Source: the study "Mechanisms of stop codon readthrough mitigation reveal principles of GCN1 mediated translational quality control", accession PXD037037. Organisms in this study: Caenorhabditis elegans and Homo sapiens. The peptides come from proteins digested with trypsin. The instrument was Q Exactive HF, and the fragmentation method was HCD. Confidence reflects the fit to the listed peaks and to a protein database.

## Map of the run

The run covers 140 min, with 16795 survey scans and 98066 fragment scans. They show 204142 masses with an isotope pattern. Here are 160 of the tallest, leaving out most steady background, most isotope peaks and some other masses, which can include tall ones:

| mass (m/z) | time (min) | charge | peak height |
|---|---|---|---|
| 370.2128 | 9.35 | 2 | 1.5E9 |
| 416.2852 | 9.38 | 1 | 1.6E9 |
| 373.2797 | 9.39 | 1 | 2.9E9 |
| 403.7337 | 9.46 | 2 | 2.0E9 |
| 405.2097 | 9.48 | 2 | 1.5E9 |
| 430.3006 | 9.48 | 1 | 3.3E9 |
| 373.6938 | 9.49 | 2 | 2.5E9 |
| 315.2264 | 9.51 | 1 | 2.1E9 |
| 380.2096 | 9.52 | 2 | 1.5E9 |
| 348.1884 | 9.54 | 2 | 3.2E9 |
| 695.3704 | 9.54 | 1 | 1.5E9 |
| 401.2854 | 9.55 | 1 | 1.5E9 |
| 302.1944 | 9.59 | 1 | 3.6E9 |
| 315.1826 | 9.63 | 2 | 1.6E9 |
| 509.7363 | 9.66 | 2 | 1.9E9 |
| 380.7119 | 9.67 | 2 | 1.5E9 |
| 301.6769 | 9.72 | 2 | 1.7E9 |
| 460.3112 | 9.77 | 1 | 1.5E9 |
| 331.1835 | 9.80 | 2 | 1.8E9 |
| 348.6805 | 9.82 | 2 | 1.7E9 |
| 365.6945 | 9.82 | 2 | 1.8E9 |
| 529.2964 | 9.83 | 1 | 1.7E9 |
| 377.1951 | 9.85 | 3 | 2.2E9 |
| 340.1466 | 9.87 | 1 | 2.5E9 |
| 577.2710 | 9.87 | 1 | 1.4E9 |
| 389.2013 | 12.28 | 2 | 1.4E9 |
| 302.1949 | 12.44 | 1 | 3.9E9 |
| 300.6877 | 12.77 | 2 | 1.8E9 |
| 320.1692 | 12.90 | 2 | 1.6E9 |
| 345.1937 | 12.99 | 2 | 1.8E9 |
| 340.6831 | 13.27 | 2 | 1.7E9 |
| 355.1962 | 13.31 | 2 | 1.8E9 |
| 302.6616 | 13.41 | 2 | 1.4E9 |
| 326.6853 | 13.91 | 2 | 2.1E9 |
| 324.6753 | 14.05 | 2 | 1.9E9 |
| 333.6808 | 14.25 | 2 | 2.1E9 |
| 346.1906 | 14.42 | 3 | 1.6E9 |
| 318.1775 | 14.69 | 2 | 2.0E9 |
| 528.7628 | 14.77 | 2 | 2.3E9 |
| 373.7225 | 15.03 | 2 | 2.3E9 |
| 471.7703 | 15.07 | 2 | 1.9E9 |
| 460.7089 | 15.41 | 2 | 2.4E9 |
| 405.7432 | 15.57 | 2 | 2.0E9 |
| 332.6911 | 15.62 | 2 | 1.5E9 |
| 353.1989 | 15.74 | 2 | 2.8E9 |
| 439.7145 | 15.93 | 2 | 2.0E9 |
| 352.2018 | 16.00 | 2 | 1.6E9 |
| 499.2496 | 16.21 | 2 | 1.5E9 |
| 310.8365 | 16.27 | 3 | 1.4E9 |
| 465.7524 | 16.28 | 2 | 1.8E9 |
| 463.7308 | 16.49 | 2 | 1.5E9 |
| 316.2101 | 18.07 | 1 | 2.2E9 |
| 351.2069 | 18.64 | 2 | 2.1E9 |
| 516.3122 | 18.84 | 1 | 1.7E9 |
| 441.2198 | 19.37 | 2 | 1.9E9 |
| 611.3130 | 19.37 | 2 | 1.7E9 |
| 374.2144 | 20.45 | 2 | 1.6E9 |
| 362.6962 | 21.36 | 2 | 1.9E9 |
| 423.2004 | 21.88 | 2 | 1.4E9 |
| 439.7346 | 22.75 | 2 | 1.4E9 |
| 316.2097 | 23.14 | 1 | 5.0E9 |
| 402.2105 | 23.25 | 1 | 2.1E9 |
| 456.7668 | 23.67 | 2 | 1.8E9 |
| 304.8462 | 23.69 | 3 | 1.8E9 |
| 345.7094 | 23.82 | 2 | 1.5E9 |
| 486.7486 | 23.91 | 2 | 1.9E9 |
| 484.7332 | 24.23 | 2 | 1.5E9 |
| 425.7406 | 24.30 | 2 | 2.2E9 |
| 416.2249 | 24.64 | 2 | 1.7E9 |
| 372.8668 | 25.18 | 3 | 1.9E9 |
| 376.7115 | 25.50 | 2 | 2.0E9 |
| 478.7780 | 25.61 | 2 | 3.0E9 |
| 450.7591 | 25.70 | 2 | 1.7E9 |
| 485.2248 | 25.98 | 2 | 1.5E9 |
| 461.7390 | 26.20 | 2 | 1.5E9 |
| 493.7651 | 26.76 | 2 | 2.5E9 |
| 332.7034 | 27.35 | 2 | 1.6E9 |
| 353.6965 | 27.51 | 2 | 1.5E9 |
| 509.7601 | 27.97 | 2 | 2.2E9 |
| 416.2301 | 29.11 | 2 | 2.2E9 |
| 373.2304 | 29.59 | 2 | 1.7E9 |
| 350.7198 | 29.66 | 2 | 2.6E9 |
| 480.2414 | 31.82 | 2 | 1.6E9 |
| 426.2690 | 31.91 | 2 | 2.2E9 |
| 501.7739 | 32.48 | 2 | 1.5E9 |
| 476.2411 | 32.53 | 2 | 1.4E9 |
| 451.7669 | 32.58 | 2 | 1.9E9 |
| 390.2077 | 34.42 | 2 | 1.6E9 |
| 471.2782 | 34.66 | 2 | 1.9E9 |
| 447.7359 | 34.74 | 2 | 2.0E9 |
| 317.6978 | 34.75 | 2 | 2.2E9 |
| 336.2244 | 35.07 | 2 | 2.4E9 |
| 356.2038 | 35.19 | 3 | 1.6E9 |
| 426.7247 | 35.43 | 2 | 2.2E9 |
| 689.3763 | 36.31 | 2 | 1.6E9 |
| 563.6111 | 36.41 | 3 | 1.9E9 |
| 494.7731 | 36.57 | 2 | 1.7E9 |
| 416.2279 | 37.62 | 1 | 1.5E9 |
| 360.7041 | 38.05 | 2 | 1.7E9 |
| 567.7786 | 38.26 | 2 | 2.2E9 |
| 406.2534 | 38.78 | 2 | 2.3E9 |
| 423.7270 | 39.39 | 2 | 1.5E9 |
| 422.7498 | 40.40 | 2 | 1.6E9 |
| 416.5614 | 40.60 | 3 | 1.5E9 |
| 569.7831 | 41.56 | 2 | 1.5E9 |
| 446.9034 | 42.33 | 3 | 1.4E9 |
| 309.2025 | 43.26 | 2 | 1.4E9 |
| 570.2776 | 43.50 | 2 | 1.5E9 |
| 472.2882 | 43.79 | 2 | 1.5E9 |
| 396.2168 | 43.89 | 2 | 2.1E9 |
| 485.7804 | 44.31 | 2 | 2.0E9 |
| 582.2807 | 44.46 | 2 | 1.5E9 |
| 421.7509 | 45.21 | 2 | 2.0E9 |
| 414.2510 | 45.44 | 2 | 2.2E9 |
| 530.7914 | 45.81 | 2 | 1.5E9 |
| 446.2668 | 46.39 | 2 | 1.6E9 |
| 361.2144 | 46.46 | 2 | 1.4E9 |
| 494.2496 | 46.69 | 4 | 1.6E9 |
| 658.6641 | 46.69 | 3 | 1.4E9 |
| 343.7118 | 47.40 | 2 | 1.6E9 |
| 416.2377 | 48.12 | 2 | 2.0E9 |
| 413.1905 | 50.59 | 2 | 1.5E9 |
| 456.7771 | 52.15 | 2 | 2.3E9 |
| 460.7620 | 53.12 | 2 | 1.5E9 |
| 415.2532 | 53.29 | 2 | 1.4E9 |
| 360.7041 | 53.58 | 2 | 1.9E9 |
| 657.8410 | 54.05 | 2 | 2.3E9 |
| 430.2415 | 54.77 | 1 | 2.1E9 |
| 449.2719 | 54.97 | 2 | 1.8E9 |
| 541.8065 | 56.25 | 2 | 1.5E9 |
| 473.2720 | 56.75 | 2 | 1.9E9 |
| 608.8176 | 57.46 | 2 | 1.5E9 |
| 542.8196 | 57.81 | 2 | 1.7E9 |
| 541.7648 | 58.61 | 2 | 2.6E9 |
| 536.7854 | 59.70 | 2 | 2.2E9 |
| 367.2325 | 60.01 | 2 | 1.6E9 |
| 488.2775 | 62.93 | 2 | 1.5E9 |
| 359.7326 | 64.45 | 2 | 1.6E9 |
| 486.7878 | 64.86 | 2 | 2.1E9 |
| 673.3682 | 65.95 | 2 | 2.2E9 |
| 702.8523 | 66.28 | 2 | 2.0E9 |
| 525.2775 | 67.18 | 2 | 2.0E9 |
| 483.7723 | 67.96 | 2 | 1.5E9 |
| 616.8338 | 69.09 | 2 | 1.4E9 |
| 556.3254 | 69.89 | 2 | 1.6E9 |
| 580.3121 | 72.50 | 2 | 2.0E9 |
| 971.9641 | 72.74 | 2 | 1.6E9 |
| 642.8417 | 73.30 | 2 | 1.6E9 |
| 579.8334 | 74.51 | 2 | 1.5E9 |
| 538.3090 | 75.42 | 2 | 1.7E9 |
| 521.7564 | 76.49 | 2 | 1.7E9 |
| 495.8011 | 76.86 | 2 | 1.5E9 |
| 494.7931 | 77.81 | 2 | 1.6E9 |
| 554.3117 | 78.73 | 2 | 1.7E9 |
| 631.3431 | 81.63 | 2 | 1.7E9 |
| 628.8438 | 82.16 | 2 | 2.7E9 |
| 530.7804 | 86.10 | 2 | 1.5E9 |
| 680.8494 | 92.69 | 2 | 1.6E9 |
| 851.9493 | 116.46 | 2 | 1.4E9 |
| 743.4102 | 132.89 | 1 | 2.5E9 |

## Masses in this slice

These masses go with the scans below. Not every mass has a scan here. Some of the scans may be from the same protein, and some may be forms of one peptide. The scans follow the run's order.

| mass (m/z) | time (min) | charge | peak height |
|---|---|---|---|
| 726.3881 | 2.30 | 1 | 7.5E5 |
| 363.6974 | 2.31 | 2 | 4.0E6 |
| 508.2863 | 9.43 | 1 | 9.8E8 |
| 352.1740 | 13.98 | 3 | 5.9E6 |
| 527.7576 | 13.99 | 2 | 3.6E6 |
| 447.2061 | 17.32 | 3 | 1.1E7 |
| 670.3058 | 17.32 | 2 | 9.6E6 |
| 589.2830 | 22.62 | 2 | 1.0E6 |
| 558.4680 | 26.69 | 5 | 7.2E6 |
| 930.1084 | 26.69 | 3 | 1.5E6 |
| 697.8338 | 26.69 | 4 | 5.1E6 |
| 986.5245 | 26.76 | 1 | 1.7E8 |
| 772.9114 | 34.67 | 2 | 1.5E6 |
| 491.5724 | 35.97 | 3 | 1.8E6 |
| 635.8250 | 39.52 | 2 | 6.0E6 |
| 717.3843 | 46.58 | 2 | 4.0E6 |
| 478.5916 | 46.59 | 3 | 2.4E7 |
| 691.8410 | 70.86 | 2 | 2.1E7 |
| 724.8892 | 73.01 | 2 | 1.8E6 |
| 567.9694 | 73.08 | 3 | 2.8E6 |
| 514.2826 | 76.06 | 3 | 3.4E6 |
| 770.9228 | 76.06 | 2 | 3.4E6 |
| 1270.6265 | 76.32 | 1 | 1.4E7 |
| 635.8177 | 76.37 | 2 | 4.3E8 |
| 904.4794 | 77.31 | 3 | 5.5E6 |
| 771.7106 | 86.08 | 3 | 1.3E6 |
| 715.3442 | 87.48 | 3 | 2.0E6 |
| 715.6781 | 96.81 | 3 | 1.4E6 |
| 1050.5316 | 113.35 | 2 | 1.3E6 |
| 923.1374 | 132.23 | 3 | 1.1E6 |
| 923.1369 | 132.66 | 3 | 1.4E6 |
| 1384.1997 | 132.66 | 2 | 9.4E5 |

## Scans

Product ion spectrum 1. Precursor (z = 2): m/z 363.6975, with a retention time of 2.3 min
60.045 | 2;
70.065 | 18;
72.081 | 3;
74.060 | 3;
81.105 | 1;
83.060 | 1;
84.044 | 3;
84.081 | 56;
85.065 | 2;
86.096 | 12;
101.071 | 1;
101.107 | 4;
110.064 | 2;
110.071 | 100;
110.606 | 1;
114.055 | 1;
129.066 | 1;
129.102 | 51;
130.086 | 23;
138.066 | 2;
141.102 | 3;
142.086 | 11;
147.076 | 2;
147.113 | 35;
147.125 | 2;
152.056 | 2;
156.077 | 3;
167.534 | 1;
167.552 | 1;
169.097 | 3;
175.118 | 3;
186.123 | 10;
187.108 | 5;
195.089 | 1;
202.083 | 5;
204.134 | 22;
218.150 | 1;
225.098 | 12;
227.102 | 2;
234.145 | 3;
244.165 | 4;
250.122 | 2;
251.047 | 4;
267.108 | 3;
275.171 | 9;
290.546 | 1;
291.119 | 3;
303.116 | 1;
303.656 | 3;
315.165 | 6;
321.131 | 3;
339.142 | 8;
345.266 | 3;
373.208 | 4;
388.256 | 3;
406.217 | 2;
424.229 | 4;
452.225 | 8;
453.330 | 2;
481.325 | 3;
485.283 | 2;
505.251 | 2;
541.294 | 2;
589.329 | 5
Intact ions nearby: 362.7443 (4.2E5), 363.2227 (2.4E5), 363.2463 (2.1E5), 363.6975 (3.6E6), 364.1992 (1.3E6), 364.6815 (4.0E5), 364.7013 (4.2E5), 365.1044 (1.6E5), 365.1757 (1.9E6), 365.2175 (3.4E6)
Annotation:
60.045 → immonium S
84.081 → immonium K-NH3
86.096 → immonium L/I
101.071 → int(AG-CO)
101.107 → immonium K
110.071 → immonium H
129.066 → int(AG)
129.102 → y(1)-H2O
130.086 → y(1)-NH3
147.113 → y(1)
186.123 → y(2)-H2O
187.108 → y(2)-NH3
202.083 → int(SN)
204.134 → y(2)
225.098 → b(2)
275.171 → y(3)
315.165 → int(SNL)
321.131 → b(3)-H2O
339.142 → b(3)
388.256 → y(4)
424.229 → a(4)
452.225 → b(4)
505.251 → b(5)-H2O
589.329 → y(6)
Candidate: HSNLAGK (99%)
Source protein: Polyadenylate-binding protein 4 (PABPC4, Q13310, Homo sapiens)

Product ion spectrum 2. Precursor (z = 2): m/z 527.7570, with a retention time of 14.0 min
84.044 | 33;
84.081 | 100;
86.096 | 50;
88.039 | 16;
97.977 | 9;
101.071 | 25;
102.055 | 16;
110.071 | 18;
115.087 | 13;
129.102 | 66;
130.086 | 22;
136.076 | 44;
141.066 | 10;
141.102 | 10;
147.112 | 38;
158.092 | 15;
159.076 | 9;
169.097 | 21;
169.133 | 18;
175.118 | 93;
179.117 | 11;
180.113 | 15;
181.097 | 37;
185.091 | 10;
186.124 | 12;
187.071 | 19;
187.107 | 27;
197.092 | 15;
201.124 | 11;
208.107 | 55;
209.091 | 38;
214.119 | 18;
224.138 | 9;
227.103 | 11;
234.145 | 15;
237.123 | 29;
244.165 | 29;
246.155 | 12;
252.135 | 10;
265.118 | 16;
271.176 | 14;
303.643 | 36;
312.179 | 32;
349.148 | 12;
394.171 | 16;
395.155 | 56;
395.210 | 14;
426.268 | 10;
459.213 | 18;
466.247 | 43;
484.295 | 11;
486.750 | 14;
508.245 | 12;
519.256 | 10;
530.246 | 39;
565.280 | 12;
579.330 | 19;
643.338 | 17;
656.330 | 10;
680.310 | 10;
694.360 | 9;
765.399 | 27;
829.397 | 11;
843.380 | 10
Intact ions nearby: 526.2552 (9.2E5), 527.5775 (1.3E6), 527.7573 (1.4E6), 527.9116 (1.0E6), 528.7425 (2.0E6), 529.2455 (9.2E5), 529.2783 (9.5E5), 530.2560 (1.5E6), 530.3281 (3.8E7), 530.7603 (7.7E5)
Annotation:
84.044 → immonium Q-NH3
86.096 → immonium L/I
88.039 → immonium D
101.071 → a(1)
110.071 → immonium H
158.092 → y(1)-NH3
175.118 → y(1)
208.107 → b(2)-H2O
209.091 → b(2)-NH3
312.179 → y(2)
394.171 → b(4)-H2O
395.155 → b(4)-NH3
459.213 → y(3)
508.245 → b(5)-NH3
519.256 → p-NH3 2+
530.246 → y(4)
643.338 → y(5)
694.360 → y(6)-CH4SO
765.399 → y(7)-CH4SO
829.397 → y(7)
Candidate: QPADLAM(ox)HR (99%)
Source protein: Zinc finger protein 668 (ZNF668, Q96K58, Homo sapiens)

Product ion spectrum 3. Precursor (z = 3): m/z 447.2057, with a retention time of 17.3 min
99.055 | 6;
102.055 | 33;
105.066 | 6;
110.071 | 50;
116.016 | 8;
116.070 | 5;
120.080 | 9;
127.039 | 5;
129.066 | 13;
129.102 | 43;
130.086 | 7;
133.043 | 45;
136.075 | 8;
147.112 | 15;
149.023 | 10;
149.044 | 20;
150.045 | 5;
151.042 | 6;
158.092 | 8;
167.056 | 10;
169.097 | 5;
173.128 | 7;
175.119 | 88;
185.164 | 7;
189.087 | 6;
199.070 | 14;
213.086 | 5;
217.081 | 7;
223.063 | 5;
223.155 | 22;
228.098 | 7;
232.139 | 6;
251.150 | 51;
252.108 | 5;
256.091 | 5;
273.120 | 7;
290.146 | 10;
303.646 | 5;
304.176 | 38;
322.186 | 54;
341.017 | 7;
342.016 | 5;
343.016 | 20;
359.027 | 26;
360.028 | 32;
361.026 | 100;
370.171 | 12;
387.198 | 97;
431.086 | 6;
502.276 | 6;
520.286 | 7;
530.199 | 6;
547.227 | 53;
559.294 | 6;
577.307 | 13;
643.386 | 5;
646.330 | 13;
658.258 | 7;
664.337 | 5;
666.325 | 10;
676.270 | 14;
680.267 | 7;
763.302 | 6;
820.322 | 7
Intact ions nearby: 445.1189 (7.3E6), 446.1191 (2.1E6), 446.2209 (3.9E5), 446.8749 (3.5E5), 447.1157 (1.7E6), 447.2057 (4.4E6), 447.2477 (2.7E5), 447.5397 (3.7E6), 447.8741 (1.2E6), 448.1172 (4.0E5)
Annotation:
102.055 → immonium E
110.071 → immonium H
133.043 → immonium C(cam)
158.092 → y(1)-NH3
169.097 → int(AP)
175.119 → y(1)
189.087 → int(SE-CO)
199.070 → int(SE-H2O)
213.086 → int(PD)
217.081 → int(SE)
223.155 → a(2)
251.150 → b(2)
273.120 → y(2)-NH3
290.146 → y(2)
304.176 → b(3)-H2O
322.186 → b(3)
370.171 → y(3)-NH3
387.198 → y(3)
502.276 → b(5)-H2O
520.286 → b(5)
530.199 → y(4)-NH3
547.227 → y(4)
559.294 → b(6)-H2O
577.307 → b(6)
646.330 → b(7)-H2O
658.258 → y(5)-H2O
664.337 → b(7)
676.270 → y(5)
763.302 → y(6)
820.322 → y(7)
Candidate: HLAPTGSEC(cam)PDR (99%)
Source protein: Polyadenylate-binding protein 4 (PABPC4, Q13310, Homo sapiens)

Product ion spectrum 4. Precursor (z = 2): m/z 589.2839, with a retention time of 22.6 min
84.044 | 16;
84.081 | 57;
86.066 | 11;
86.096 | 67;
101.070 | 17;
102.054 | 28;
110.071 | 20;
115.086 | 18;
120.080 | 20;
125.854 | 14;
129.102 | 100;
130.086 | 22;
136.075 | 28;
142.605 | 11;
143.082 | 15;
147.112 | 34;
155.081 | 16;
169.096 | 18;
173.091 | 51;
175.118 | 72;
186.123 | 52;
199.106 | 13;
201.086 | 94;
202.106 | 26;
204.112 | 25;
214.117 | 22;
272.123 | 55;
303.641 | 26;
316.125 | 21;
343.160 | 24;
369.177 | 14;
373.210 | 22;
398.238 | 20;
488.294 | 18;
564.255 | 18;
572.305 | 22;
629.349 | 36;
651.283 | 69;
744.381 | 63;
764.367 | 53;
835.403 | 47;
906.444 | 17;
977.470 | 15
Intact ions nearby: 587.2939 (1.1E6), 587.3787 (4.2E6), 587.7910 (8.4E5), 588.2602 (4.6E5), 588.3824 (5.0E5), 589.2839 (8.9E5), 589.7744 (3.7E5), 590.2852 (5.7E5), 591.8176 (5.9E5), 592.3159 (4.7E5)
Annotation:
84.044 → immonium E-H2O
86.096 → immonium L/I
101.070 → immonium Q
102.054 → immonium E
115.086 → int(AA-CO)
143.082 → int(AA)
173.091 → a(2)
175.118 → y(1)
201.086 → b(2)
214.117 → int(AAA)
272.123 → b(3)
343.160 → b(4)
564.255 → y(4)
651.283 → y(5)
764.367 → y(6)
835.403 → y(7)
906.444 → y(8)
977.470 → y(9)
Candidate: AEAAALSTQC(cam)R (99%)
Source protein: Epithelial splicing regulatory protein 2 (ESRP2, Q9H6T0, Homo sapiens)

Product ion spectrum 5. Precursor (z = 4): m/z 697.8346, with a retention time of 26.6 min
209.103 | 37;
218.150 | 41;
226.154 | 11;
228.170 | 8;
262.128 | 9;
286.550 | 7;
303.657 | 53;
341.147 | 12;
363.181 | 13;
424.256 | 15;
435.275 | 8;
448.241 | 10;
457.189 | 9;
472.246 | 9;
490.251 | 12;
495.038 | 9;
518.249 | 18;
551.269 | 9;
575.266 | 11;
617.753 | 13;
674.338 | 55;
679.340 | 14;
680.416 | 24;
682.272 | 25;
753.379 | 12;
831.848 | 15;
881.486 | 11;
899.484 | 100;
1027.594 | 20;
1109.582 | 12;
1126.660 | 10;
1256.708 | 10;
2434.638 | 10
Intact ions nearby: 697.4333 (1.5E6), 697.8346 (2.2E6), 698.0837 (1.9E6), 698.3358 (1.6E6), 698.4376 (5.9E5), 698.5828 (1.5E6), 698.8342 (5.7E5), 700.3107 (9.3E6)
Annotation:
209.103 → b(2)
218.150 → y(2)
226.154 → int(KP)
228.170 → int(VK)
262.128 → b(3)-H2O
341.147 → int(GPAD)
363.181 → b(4)-H2O
448.241 → y(4)
490.251 → a(5)
518.249 → b(5)
575.266 → b(6)
617.753 → b(12) 2+
674.338 → y(6)
682.272 → b(13) 2+
831.848 → b(16) 2+
881.486 → y(8)-H2O
899.484 → y(8)
1027.594 → y(9)
1126.660 → y(10)
Candidate: HAATHGPADC(cam)SEEVAEVKPKPETEAK (90%)
Source protein: Zinc finger protein 668 (ZNF668, Q96K58, Homo sapiens)

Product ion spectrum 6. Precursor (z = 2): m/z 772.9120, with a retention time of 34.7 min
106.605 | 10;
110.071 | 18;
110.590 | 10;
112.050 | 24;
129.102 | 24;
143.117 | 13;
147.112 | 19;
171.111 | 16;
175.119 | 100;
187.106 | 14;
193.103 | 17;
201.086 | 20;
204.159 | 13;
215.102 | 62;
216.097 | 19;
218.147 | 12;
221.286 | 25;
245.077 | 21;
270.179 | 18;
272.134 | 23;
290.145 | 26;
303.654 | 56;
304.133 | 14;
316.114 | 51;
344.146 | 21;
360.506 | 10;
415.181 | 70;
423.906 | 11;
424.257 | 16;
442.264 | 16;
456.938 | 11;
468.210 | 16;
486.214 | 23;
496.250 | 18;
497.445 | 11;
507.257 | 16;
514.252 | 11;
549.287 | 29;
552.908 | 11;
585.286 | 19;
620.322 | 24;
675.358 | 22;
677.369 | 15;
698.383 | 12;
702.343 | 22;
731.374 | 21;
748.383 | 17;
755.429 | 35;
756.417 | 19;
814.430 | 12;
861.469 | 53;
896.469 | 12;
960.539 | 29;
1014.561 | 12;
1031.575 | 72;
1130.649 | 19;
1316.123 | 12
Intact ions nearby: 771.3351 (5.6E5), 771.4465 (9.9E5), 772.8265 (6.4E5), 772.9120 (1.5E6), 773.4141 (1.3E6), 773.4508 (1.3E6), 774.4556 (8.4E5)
Annotation:
110.071 → immonium H
129.102 → y(1)-H2O
147.112 → y(1)
187.106 → a(2)
215.102 → b(2)
218.147 → y(2)
270.179 → int(VAV)
316.114 → int(DEA)
344.146 → b(3)
415.181 → b(4)
514.252 → b(5)
549.287 → y(4)
585.286 → b(6)
620.322 → y(5)
748.383 → y(6)
861.469 → y(7)
960.539 → y(8)
1014.561 → y(9)-NH3
1031.575 → y(9)
1130.649 → y(10)
Candidate: VDEAVAVLQAH(cam)HAK (35%) or VDEAVAVLQAHH(cam)AK (35%)
The fragments leave the site open.
Source protein: Polyadenylate-binding protein 4 (PABPC4, Q13310, Homo sapiens), if the peptide is right

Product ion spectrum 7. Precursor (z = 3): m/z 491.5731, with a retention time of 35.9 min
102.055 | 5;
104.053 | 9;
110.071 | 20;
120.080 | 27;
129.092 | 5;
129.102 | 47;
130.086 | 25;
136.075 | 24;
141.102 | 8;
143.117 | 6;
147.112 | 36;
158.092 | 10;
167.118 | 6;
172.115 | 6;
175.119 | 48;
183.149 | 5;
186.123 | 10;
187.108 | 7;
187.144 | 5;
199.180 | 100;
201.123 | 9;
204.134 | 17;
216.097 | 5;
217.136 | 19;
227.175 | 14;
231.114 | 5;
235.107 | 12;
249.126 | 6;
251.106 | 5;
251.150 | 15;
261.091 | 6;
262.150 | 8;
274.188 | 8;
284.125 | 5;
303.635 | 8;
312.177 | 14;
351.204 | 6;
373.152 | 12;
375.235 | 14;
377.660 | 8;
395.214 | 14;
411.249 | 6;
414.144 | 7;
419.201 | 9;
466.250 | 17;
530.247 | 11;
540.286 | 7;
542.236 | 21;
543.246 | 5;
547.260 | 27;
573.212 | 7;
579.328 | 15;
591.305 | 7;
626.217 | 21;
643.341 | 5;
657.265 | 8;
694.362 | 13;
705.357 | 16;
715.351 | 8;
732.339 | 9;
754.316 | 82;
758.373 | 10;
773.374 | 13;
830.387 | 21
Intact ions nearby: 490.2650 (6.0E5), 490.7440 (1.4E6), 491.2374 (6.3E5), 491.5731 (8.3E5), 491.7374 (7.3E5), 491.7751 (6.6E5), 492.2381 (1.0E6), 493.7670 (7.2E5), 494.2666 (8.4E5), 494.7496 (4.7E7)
Compared with scan 2, the neutral mass is about 418.20 Da heavier. Recurring here: that scan's y(1), y(2), y(4) and y(5).
Annotation:
104.053 → immonium M
110.071 → immonium H
120.080 → immonium F
158.092 → y(1)-NH3
175.119 → y(1)
235.107 → a(2)
284.125 → int(PAD)
312.177 → y(2)
395.214 → y(3)-CH4SO
419.201 → b(3)
466.250 → y(4)-CH4SO
530.247 → y(4)
547.260 → b(4)
643.341 → y(5)
694.362 → y(6)-CH4SO
715.351 → b(6)
758.373 → y(6)
830.387 → b(7)
Candidate: DFRQPADLAM(ox)HR (99%)
Source protein: Zinc finger protein 668 (ZNF668, Q96K58, Homo sapiens)

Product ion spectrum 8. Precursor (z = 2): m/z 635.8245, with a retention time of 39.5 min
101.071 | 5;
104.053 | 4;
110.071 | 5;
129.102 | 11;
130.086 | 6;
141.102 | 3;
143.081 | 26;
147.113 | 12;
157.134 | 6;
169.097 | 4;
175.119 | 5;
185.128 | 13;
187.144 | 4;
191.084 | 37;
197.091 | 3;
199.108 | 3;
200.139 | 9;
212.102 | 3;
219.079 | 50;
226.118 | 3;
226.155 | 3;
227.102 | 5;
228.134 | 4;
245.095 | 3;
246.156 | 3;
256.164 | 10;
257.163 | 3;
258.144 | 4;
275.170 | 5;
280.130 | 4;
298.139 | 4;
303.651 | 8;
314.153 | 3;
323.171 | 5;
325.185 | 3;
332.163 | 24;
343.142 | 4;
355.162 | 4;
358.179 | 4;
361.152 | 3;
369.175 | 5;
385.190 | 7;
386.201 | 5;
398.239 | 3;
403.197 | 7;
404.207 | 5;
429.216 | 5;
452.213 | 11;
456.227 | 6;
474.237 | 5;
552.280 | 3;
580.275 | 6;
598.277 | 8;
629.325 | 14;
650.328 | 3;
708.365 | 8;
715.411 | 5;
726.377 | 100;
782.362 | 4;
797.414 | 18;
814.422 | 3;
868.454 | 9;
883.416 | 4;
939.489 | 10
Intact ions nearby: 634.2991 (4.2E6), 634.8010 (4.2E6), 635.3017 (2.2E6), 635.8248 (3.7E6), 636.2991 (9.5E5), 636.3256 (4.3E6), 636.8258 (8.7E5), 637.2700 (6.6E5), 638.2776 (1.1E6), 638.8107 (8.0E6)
Annotation:
101.071 → immonium Q
104.053 → immonium M
129.102 → y(1)-H2O
130.086 → y(1)-NH3
141.102 → int(AP-CO)
143.081 → int(AA)
147.113 → y(1)
157.134 → int(LA-CO)
169.097 → int(AP)
185.128 → int(LA)
191.084 → a(2)
219.079 → b(2)
226.118 → int(PQ)
256.164 → int(LAA)
257.163 → y(2)-H2O
258.144 → y(2)-NH3
275.170 → y(2)
314.153 → b(3)-H2O
323.171 → int(PPQ)
332.163 → b(3)
355.162 → int(PQE)
385.190 → b(4)-H2O
386.201 → y(3)-H2O
403.197 → b(4)
452.213 → int(PPQE)
456.227 → b(5)-H2O
474.237 → b(5)
580.275 → int(PPQEQ)
629.325 → y(5)
708.365 → y(6)-H2O
726.377 → y(6)
797.414 → y(7)
868.454 → y(8)
939.489 → y(9)
Candidate: SMLAAAPPQEQK (99%)
Source protein: Polyadenylate-binding protein 4 (PABPC4, Q13310, Homo sapiens)

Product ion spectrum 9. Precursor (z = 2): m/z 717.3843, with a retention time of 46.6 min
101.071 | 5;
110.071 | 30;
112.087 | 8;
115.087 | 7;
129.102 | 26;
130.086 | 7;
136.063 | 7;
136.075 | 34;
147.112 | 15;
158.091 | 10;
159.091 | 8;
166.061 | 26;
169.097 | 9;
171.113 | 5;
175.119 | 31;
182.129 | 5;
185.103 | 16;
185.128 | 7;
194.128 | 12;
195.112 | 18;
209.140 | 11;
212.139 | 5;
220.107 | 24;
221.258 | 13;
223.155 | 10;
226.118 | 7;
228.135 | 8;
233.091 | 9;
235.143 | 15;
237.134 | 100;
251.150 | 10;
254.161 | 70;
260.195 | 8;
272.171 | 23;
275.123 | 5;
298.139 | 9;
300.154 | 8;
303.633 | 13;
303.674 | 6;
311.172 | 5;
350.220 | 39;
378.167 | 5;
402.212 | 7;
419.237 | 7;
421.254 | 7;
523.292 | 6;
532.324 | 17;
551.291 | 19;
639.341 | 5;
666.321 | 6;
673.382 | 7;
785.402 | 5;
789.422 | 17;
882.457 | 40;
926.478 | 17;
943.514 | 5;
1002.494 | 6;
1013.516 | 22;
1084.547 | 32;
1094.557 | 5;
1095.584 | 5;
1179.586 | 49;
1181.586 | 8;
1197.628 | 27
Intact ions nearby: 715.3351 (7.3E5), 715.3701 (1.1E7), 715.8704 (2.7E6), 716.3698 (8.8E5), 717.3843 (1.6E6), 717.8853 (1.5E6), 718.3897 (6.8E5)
Annotation:
110.071 → immonium H
112.087 → immonium R-NH3
158.091 → y(1)-NH3
175.119 → y(1)
209.140 → a(2)
237.134 → b(2)
300.154 → int(GEL)
350.220 → b(3)
402.212 → y(3)-NH3
419.237 → y(3)
421.254 → b(4)
532.324 → y(4)
789.422 → y(7)
926.478 → y(8)
1013.516 → y(9)
1084.547 → y(10)
1094.557 → b(11)-H2O
1197.628 → y(11)
Candidate: VHLASHAGELPFR (99%)
Source protein: Zinc finger protein 668 (ZNF668, Q96K58, Homo sapiens)

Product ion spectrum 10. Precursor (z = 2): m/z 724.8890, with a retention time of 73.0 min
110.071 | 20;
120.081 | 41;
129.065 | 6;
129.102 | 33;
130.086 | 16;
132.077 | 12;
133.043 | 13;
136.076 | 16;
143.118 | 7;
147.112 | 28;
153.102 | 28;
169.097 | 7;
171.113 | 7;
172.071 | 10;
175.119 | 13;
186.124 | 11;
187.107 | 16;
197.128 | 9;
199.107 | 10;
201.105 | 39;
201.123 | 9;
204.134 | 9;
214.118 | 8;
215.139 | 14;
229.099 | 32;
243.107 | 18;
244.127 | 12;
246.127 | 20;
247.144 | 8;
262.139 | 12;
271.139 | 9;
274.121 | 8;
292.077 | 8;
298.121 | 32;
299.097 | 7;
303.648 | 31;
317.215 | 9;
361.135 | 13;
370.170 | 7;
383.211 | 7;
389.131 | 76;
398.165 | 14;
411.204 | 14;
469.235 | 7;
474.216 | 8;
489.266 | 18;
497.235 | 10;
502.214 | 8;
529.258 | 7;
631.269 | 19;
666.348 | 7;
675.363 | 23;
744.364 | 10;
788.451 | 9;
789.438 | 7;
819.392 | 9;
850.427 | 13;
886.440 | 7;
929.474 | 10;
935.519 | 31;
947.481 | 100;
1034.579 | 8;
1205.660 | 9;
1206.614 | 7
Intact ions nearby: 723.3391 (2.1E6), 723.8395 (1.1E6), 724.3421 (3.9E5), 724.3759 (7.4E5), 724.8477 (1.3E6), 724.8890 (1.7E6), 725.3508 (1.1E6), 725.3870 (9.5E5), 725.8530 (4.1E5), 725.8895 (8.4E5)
Annotation:
120.081 → immonium F
129.102 → y(1)-H2O
130.086 → y(1)-NH3
147.112 → y(1)
214.118 → int(GVG)
244.127 → b(3)
262.139 → y(2)
271.139 → int(VGN)
398.165 → b(5)-NH3
489.266 → y(4)
497.235 → b(6)-NH3
529.258 → int(K(cm)NLD)
675.363 → y(5)
788.451 → y(6)
935.519 → y(7)
1034.579 → y(8)
1205.660 → y(10)
Candidate: SGVGNVFIK(cm)NLDK (75%)
Source protein: Polyadenylate-binding protein 4 (PABPC4, Q13310, Homo sapiens), if the peptide is right

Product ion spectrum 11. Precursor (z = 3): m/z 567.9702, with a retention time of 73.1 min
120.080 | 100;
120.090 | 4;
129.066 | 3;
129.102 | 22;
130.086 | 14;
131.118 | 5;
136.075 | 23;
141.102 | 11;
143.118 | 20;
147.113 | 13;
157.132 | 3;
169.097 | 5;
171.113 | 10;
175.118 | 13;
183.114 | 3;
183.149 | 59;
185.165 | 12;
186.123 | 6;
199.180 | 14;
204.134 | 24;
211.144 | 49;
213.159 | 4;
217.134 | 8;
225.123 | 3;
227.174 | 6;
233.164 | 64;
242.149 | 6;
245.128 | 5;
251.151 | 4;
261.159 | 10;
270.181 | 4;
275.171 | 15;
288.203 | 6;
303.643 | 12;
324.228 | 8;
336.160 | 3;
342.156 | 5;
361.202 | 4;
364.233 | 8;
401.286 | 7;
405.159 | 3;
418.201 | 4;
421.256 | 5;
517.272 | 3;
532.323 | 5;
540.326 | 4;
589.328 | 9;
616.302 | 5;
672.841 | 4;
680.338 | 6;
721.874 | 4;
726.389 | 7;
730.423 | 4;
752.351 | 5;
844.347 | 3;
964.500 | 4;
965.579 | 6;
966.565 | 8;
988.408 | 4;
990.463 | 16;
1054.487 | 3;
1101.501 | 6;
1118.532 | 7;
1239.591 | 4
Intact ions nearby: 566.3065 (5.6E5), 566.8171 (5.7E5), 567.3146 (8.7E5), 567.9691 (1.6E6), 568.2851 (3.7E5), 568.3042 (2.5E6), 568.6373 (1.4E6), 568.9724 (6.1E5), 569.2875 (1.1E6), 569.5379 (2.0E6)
Against scan 1, the neutral mass is about 975.51 Da heavier. The peaks in common include scan 1's y(1), y(2), y(3) and y(6).
Annotation:
120.080 → immonium F
129.066 → int(AG)
129.102 → y(1)-H2O
130.086 → y(1)-NH3
147.113 → y(1)
183.149 → int(PL-CO)
186.123 → y(2)-H2O
199.180 → int(LI-CO)
204.134 → y(2)
211.144 → int(PL)
217.134 → int(FP-CO)
227.174 → int(LI)
233.164 → a(2)
242.149 → int(IQ)
245.128 → int(FP)
261.159 → b(2)
275.171 → y(3)
324.228 → int(PLI)
589.328 → y(6)
616.302 → y(11) 2+
726.389 → y(7)
990.463 → y(9)
1101.501 → y(10)-NH3
1118.532 → y(10)
Candidate: LFPLIQTM(diox)HSNLAGK (90%)
Source protein: Polyadenylate-binding protein 4 (PABPC4, Q13310, Homo sapiens)

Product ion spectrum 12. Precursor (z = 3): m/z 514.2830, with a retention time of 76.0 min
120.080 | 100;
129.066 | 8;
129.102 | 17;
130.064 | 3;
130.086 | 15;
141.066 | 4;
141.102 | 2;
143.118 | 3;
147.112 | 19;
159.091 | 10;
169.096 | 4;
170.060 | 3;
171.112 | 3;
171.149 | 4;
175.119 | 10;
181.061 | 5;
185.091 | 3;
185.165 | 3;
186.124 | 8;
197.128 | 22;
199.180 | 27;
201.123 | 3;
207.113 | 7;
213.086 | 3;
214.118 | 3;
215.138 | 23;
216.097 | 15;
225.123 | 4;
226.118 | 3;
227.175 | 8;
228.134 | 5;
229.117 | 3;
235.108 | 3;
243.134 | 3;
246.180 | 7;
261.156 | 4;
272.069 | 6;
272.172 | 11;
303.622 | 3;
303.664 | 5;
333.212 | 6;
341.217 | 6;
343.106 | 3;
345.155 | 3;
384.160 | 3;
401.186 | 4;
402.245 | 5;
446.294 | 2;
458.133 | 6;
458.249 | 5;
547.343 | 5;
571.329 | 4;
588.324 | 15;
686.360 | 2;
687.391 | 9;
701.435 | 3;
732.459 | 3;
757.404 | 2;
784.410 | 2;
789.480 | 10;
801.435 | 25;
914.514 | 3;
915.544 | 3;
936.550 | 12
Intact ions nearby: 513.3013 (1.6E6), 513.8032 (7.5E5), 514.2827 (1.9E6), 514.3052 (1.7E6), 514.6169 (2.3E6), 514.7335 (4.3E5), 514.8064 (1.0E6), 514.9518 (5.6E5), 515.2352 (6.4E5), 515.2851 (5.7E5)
Annotation:
120.080 → immonium F
129.102 → y(1)-H2O
130.086 → y(1)-NH3
147.112 → y(1)
215.138 → a(2)
225.123 → b(2)-H2O
243.134 → b(2)
246.180 → y(2)
333.212 → y(3)
446.294 → y(4)
547.343 → y(5)
732.459 → y(6)
789.480 → y(7)
936.550 → y(8)
Candidate: ELFSQFGK(cam)TLSVK (90%)
Source protein: Polyadenylate-binding protein 4 (PABPC4, Q13310, Homo sapiens)

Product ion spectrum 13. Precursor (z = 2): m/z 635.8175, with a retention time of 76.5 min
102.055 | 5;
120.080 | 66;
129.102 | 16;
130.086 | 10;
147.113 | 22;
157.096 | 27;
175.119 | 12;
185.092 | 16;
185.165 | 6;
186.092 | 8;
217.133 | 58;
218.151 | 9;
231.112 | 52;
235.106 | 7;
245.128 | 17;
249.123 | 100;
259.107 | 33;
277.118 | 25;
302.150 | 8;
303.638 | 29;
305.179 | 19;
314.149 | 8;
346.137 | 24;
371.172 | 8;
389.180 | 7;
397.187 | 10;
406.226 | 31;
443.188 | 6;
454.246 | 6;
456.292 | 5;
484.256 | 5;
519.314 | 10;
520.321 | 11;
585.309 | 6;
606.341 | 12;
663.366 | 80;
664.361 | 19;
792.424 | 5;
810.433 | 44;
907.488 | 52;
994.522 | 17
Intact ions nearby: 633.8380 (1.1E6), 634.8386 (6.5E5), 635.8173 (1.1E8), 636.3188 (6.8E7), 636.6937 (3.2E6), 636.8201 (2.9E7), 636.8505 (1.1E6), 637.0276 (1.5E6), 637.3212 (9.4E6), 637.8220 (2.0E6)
Annotation:
102.055 → a(1)
120.080 → immonium F
129.102 → y(1)-H2O
130.086 → y(1)-NH3
147.113 → y(1)
157.096 → int(SP-CO)
185.092 → int(SP)
217.133 → int(PF-CO)
218.151 → y(2)
235.106 → int(FS)
245.128 → int(PF)
249.123 → a(2)
259.107 → b(2)-H2O
277.118 → b(2)
302.150 → int(PFG)
305.179 → y(3)
346.137 → b(3)-H2O
389.180 → int(SPFG)
406.226 → y(4)
443.188 → b(4)-H2O
454.246 → y(9) 2+
519.314 → y(5)
606.341 → y(6)
663.366 → y(7)
792.424 → y(8)-H2O
810.433 → y(8)
907.488 → y(9)
994.522 → y(10)
Candidate: EFSPFGSITSAK (99%)
Source protein: Polyadenylate-binding protein 4 (PABPC4, Q13310, Homo sapiens)

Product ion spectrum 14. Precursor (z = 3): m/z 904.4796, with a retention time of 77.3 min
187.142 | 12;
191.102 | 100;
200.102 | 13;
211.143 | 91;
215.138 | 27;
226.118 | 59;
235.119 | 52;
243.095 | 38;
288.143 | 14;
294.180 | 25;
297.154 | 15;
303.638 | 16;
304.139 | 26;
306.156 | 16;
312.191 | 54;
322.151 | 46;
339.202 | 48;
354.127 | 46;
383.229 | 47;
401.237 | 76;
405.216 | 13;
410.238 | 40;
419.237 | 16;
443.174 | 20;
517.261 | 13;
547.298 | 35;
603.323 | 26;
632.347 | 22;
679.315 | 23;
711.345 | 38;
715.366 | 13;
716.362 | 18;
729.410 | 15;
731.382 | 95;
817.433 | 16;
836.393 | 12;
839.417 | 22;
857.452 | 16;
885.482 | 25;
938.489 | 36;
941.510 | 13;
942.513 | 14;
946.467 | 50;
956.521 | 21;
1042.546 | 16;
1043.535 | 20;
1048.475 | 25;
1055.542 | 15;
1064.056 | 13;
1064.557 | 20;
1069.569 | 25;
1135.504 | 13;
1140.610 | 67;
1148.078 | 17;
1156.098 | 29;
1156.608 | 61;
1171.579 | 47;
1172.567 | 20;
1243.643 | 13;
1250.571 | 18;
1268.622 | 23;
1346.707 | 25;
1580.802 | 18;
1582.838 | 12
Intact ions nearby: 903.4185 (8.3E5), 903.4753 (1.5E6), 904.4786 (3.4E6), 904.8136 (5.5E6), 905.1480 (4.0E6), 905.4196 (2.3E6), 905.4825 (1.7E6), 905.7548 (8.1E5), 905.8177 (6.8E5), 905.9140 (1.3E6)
Annotation:
191.102 → y(2)
294.180 → int(PLT-H2O)
297.154 → int(QAP)
304.139 → b(3)-H2O
306.156 → int(HPA)
312.191 → int(PLT)
322.151 → b(3)
339.202 → int(IQP)
383.229 → y(4)-H2O
401.237 → y(4)
410.238 → int(PAIQ)
419.237 → int(HPAI)
603.323 → b(6)
632.347 → int(PAVHVQ)
715.366 → y(7)
731.382 → b(7)
885.482 → b(17) 2+
941.510 → b(9)
942.513 → y(18) 2+
1069.569 → b(10)
1140.610 → b(11)
1156.098 → b(22) 2+
1156.608 → b(22) 2+ M+1
1346.707 → y(13)
Candidate: SPHPAIQPLQAPQPAVHVQGQEPLTA (90%)
Source protein: Polyadenylate-binding protein 4 (PABPC4, Q13310, Homo sapiens)

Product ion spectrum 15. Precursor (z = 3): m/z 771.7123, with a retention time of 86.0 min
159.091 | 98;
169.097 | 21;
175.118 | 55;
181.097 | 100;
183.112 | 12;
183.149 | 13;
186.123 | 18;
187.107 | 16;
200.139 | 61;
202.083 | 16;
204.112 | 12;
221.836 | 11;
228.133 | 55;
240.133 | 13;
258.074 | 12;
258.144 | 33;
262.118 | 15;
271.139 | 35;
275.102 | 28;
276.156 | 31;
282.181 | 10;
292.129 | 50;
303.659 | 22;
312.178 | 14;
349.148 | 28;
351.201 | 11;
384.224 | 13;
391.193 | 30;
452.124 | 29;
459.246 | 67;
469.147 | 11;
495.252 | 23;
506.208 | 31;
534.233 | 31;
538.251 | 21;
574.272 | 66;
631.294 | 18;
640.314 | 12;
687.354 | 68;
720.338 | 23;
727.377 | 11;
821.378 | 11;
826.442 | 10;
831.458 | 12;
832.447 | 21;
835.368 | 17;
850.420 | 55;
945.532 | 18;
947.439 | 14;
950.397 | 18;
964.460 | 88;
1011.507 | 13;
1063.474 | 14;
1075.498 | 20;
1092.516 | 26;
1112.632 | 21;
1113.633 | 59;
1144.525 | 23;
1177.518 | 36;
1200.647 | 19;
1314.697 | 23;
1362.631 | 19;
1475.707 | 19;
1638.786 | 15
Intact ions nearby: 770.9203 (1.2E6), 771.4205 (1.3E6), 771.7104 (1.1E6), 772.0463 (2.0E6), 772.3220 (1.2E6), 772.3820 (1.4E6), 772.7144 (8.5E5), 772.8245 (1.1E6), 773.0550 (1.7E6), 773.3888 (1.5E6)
Annotation:
258.144 → y(2)-H2O
271.139 → int(GVN)
275.102 → b(2)-NH3
276.156 → y(2)
292.129 → b(2)
349.148 → b(3)
384.224 → int(GVNL)
506.208 → y(4)
720.338 → y(6)
821.378 → b(7)-NH3
835.368 → y(7)
950.397 → y(8)
1011.507 → y(17) 2+
1063.474 → y(9)
1075.498 → b(18)-NH3 2+
1177.518 → y(10)
1362.631 → y(11)
1475.707 → y(12)
1638.786 → y(13)
Candidate: YQGVNLYIK(cam)NLDDTIDDEK (90%)
Source protein: Polyadenylate-binding protein 4 (PABPC4, Q13310, Homo sapiens)

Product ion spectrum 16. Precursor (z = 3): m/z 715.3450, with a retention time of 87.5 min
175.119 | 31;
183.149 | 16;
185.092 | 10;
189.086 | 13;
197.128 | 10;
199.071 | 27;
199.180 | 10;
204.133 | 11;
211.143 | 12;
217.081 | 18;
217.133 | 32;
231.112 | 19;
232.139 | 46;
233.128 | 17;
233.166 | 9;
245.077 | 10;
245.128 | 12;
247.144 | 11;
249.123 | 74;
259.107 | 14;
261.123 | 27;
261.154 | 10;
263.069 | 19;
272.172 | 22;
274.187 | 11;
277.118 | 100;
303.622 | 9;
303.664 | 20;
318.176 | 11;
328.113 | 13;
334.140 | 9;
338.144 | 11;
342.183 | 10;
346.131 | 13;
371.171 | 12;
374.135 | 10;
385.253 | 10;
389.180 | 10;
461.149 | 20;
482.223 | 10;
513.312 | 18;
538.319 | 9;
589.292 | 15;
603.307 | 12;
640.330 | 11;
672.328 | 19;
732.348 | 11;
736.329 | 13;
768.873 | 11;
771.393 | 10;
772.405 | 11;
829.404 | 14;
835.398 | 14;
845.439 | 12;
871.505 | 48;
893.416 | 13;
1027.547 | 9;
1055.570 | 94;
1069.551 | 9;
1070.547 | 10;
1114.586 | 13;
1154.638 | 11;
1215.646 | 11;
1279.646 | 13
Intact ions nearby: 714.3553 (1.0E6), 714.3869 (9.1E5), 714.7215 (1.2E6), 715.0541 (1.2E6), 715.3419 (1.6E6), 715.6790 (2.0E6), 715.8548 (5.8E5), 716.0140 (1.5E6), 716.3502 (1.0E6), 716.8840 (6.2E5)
Annotation:
175.119 → y(1)
232.139 → y(2)
249.123 → a(2)
259.107 → b(2)-H2O
277.118 → b(2)
389.180 → int(SPFG)
589.292 → y(5)
640.330 → y(11) 2+
672.328 → y(6)-CH4SO
736.329 → y(6)
768.873 → y(14) 2+
835.398 → y(7)
1027.547 → y(9)-CH4SO
1114.586 → y(10)-CH4SO
1279.646 → y(11)
Candidate: EFSPFGSITSAK(cam)VM(ox)LEDGR (35%)
Source protein: Polyadenylate-binding protein 4 (PABPC4, Q13310, Homo sapiens), if the peptide is right

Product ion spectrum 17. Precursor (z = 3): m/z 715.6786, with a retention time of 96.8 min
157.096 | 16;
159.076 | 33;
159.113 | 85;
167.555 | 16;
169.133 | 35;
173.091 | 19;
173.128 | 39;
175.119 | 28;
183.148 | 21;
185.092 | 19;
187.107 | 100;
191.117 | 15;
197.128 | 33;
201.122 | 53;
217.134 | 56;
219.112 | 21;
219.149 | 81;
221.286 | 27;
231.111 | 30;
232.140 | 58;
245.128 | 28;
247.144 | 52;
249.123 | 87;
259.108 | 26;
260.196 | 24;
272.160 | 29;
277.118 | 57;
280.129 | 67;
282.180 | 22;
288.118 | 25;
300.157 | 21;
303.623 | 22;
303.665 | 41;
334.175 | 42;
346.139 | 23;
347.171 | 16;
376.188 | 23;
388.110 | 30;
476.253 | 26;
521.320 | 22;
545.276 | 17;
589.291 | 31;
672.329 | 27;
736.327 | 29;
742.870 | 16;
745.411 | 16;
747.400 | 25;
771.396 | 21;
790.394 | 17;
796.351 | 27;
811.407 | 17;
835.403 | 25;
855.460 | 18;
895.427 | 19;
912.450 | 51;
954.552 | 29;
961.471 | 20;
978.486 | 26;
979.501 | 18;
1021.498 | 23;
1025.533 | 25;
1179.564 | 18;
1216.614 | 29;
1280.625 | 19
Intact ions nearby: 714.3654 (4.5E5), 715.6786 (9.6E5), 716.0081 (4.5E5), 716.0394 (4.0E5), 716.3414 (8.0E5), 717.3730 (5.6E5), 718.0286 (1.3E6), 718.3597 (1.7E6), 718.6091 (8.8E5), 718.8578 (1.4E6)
Against scan 13, the neutral mass is about 874.39 Da heavier. Recurring here: that scan's b(2). Shifted by that mass: scan 13's y(1) to 1021.498 (y(8) here), y(3) to 1179.564 (y(10) here), y(4) to 1280.625 (y(11) here).
Annotation:
175.119 → y(1)
232.140 → y(2)
249.123 → a(2)
259.108 → b(2)-H2O
277.118 → b(2)
346.139 → b(3)-H2O
347.171 → y(3)
589.291 → y(5)
672.329 → y(6)-CH4SO
736.327 → y(6)
771.396 → y(7)-CH4SO
835.403 → y(7)
1021.498 → y(8)
1179.564 → y(10)
1216.614 → y(11)-CH4SO
1280.625 → y(11)
Candidate: EFSPFGSITSAK(cm)VM(ox)LEDGR (75%)
Source protein: Polyadenylate-binding protein 4 (PABPC4, Q13310, Homo sapiens), if the peptide is right

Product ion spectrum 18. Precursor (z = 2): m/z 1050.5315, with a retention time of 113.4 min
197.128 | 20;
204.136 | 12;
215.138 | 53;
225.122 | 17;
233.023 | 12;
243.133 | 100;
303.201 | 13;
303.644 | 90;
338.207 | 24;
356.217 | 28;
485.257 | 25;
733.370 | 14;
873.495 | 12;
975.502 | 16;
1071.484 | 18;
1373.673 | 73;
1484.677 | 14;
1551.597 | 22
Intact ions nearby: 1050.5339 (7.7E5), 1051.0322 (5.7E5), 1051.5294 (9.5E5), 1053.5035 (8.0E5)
Annotation:
204.136 → y(2)
215.138 → a(2)
225.122 → b(2)-H2O
243.133 → b(2)
303.201 → y(3)
338.207 → b(3)-H2O
356.217 → b(3)
485.257 → b(4)
733.370 → y(7)
975.502 → y(9)
1373.673 → y(13)
Candidate: ELIELEPDSVIEDSIDVGK (90%)
Source protein: Protoheme IX farnesyltransferase, mitochondrial (COX10, Q12887, Homo sapiens)

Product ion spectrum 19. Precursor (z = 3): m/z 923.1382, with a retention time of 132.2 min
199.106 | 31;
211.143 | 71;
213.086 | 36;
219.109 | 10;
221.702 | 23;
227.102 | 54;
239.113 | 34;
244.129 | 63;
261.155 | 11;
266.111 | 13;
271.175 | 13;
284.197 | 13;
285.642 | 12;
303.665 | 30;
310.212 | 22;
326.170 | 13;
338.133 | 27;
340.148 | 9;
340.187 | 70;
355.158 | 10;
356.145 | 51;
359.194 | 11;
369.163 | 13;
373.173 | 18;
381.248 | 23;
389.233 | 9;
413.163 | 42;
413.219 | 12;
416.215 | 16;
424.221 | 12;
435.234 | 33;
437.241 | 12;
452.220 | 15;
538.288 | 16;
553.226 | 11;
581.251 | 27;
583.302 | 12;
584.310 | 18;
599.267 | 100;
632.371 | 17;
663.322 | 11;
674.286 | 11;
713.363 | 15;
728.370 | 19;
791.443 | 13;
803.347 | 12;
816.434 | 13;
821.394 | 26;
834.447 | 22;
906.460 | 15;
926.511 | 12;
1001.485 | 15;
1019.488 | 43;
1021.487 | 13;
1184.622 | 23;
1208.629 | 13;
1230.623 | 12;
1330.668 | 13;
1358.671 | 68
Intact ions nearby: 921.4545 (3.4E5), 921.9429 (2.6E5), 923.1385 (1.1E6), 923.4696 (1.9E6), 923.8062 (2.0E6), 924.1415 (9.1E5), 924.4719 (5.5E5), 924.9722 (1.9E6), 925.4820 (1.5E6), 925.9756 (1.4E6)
Annotation:
239.113 → b(2)
244.129 → y(3)
284.197 → int(LVA)
310.212 → int(PLV)
338.133 → int(PEE-H2O)
340.187 → int(PLE)
355.158 → y(4)-H2O
356.145 → int(PEE)
373.173 → y(4)
381.248 → int(PLVA)
413.163 → int(PEEG)
435.234 → b(4)
437.241 → int(PLEP)
538.288 → int(PTPLE)
581.251 → y(6)-H2O
599.267 → y(6)
663.322 → b(6)
728.370 → b(14) 2+
821.394 → b(8)
834.447 → b(16) 2+
926.511 → b(18) 2+
1001.485 → b(10)-H2O
1019.488 → b(10)
1330.668 → b(26)-H2O 2+
1358.671 → b(13)
Candidate: THPVPMGTPTPLEPLVALLGM(ox)PEEGPA (90%)
Source protein: Zinc finger protein 668 (ZNF668, Q96K58, Homo sapiens)

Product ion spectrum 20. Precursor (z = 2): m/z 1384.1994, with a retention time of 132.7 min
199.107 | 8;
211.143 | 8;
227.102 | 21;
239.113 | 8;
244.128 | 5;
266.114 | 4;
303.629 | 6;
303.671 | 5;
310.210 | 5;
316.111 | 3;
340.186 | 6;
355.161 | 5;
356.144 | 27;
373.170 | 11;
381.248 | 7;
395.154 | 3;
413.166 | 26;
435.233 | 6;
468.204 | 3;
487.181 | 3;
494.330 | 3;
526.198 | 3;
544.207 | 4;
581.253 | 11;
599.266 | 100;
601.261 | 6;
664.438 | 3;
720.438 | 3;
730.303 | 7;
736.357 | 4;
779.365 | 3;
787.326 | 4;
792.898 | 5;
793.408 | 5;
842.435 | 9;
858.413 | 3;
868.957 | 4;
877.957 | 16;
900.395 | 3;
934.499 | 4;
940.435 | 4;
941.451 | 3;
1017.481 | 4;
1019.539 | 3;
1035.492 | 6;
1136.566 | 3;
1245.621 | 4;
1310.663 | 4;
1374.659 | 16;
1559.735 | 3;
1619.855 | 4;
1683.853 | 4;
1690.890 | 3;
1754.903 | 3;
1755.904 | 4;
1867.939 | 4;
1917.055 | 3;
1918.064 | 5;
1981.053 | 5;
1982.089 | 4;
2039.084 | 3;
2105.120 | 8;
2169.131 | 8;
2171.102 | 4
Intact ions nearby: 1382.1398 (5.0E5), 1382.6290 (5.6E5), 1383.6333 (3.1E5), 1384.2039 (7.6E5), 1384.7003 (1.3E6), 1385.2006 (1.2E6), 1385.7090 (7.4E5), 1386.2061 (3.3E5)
The same neutral mass as scan 19, at another charge and at about the same time. A modification may sit on another residue here, which would move the fragments between the two sites. Recurring here: scan 19's b(2), b(4), y(3), y(4) and y(6).
Annotation:
199.107 → int(TP)
211.143 → int(PL)
227.102 → int(EP)
239.113 → b(2)
244.128 → y(3)
310.210 → int(PLV)
316.111 → int(EEG)
340.186 → int(PLE)
355.161 → y(4)-H2O
356.144 → int(PEE)
373.170 → y(4)
381.248 → int(PLVA)
413.166 → int(PEEG)
435.233 → b(4)
487.181 → int(MPEE)
494.330 → int(PLVAL)
581.253 → y(6)-H2O
599.266 → y(6)
601.261 → int(PM(ox)GTPT)
730.303 → y(7)
736.357 → b(14) 2+
787.326 → y(8)
792.898 → b(15) 2+
842.435 → b(16) 2+
868.957 → b(17)-H2O 2+
877.957 → b(17) 2+
900.395 → y(9)
934.499 → b(18) 2+
1017.481 → b(10)-H2O
1019.539 → b(20) 2+
1035.492 → b(10)
1245.621 → b(12)
1310.663 → b(13)-CH4SO
1374.659 → b(13)
1683.853 → b(16)
1754.903 → b(17)
1755.904 → b(17) M+1
1981.053 → b(19)
2169.131 → b(21)
Candidate: THPVPM(ox)GTPTPLEPLVALLGMPEEGPA (99%)
Source protein: Zinc finger protein 668 (ZNF668, Q96K58, Homo sapiens)

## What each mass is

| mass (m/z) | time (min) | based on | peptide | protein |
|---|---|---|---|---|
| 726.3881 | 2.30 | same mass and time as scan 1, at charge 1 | HSNLAGK | PABPC4 |
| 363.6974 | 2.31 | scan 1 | HSNLAGK | PABPC4 |
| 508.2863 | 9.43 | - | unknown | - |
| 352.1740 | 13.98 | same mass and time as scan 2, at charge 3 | QPADLAM(ox)HR | ZNF668 |
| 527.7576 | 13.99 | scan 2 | QPADLAM(ox)HR | ZNF668 |
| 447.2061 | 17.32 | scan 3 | HLAPTGSEC(cam)PDR | PABPC4 |
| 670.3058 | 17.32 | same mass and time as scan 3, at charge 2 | HLAPTGSEC(cam)PDR | PABPC4 |
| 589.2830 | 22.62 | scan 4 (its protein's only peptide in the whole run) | AEAAALSTQC(cam)R | ESRP2 (rests on one peptide) |
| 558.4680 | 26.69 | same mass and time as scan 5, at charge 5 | HAATHGPADC(cam)SEEVAEVKPKPETEAK | ZNF668 |
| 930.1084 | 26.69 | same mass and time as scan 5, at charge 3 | HAATHGPADC(cam)SEEVAEVKPKPETEAK | ZNF668 |
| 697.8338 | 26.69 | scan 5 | HAATHGPADC(cam)SEEVAEVKPKPETEAK | ZNF668 |
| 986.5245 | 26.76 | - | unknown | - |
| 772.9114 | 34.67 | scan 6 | VDEAVAVLQAH(cam)HAK (only a guess) | PABPC4, if the peptide is right |
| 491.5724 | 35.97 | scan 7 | DFRQPADLAM(ox)HR | ZNF668 |
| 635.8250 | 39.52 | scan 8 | SMLAAAPPQEQK | PABPC4 |
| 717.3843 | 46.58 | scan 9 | VHLASHAGELPFR | ZNF668 |
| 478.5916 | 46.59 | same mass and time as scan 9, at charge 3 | VHLASHAGELPFR | ZNF668 |
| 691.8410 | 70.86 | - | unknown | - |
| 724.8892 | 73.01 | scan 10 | SGVGNVFIK(cm)NLDK (uncertain) | PABPC4, if the peptide is right |
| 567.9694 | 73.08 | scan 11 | LFPLIQTM(diox)HSNLAGK | PABPC4 |
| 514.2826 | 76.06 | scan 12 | ELFSQFGK(cam)TLSVK | PABPC4 |
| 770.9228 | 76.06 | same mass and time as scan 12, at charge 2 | ELFSQFGK(cam)TLSVK | PABPC4 |
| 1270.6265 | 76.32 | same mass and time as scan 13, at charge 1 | EFSPFGSITSAK | PABPC4 |
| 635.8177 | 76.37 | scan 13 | EFSPFGSITSAK | PABPC4 |
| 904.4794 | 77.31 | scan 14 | SPHPAIQPLQAPQPAVHVQGQEPLTA | PABPC4 |
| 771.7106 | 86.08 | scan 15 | YQGVNLYIK(cam)NLDDTIDDEK | PABPC4 |
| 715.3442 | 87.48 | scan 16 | EFSPFGSITSAK(cam)VM(ox)LEDGR (only a guess) | PABPC4, if the peptide is right |
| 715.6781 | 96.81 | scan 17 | EFSPFGSITSAK(cm)VM(ox)LEDGR (uncertain) | PABPC4, if the peptide is right |
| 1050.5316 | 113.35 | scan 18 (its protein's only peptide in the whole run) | ELIELEPDSVIEDSIDVGK | COX10 (rests on one peptide) |
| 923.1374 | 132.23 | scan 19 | THPVPMGTPTPLEPLVALLGM(ox)PEEGPA | ZNF668 |
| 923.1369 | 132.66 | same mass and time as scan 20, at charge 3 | THPVPM(ox)GTPTPLEPLVALLGMPEEGPA | ZNF668 |
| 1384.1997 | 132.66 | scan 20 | THPVPM(ox)GTPTPLEPLVALLGMPEEGPA | ZNF668 |

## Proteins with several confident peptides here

- Scans 1, 3, 8, 11, 12, 13, 14 and 15: 8 peptides of Polyadenylate-binding protein 4 (PABPC4, Q13310, Homo sapiens). These scans cover residues 209-221, 291-309, 313-324, 464-475, 531-568 and 575-589 of its 644 residues. Scans 6, 10, 16 and 17 may belong here too.
- Scans 2, 5, 7, 9, 19 and 20: 5 peptides of Zinc finger protein 668 (ZNF668, Q96K58, Homo sapiens). These scans cover residues 40-65, 129-141, 316-327 and 593-619 of its 619 residues.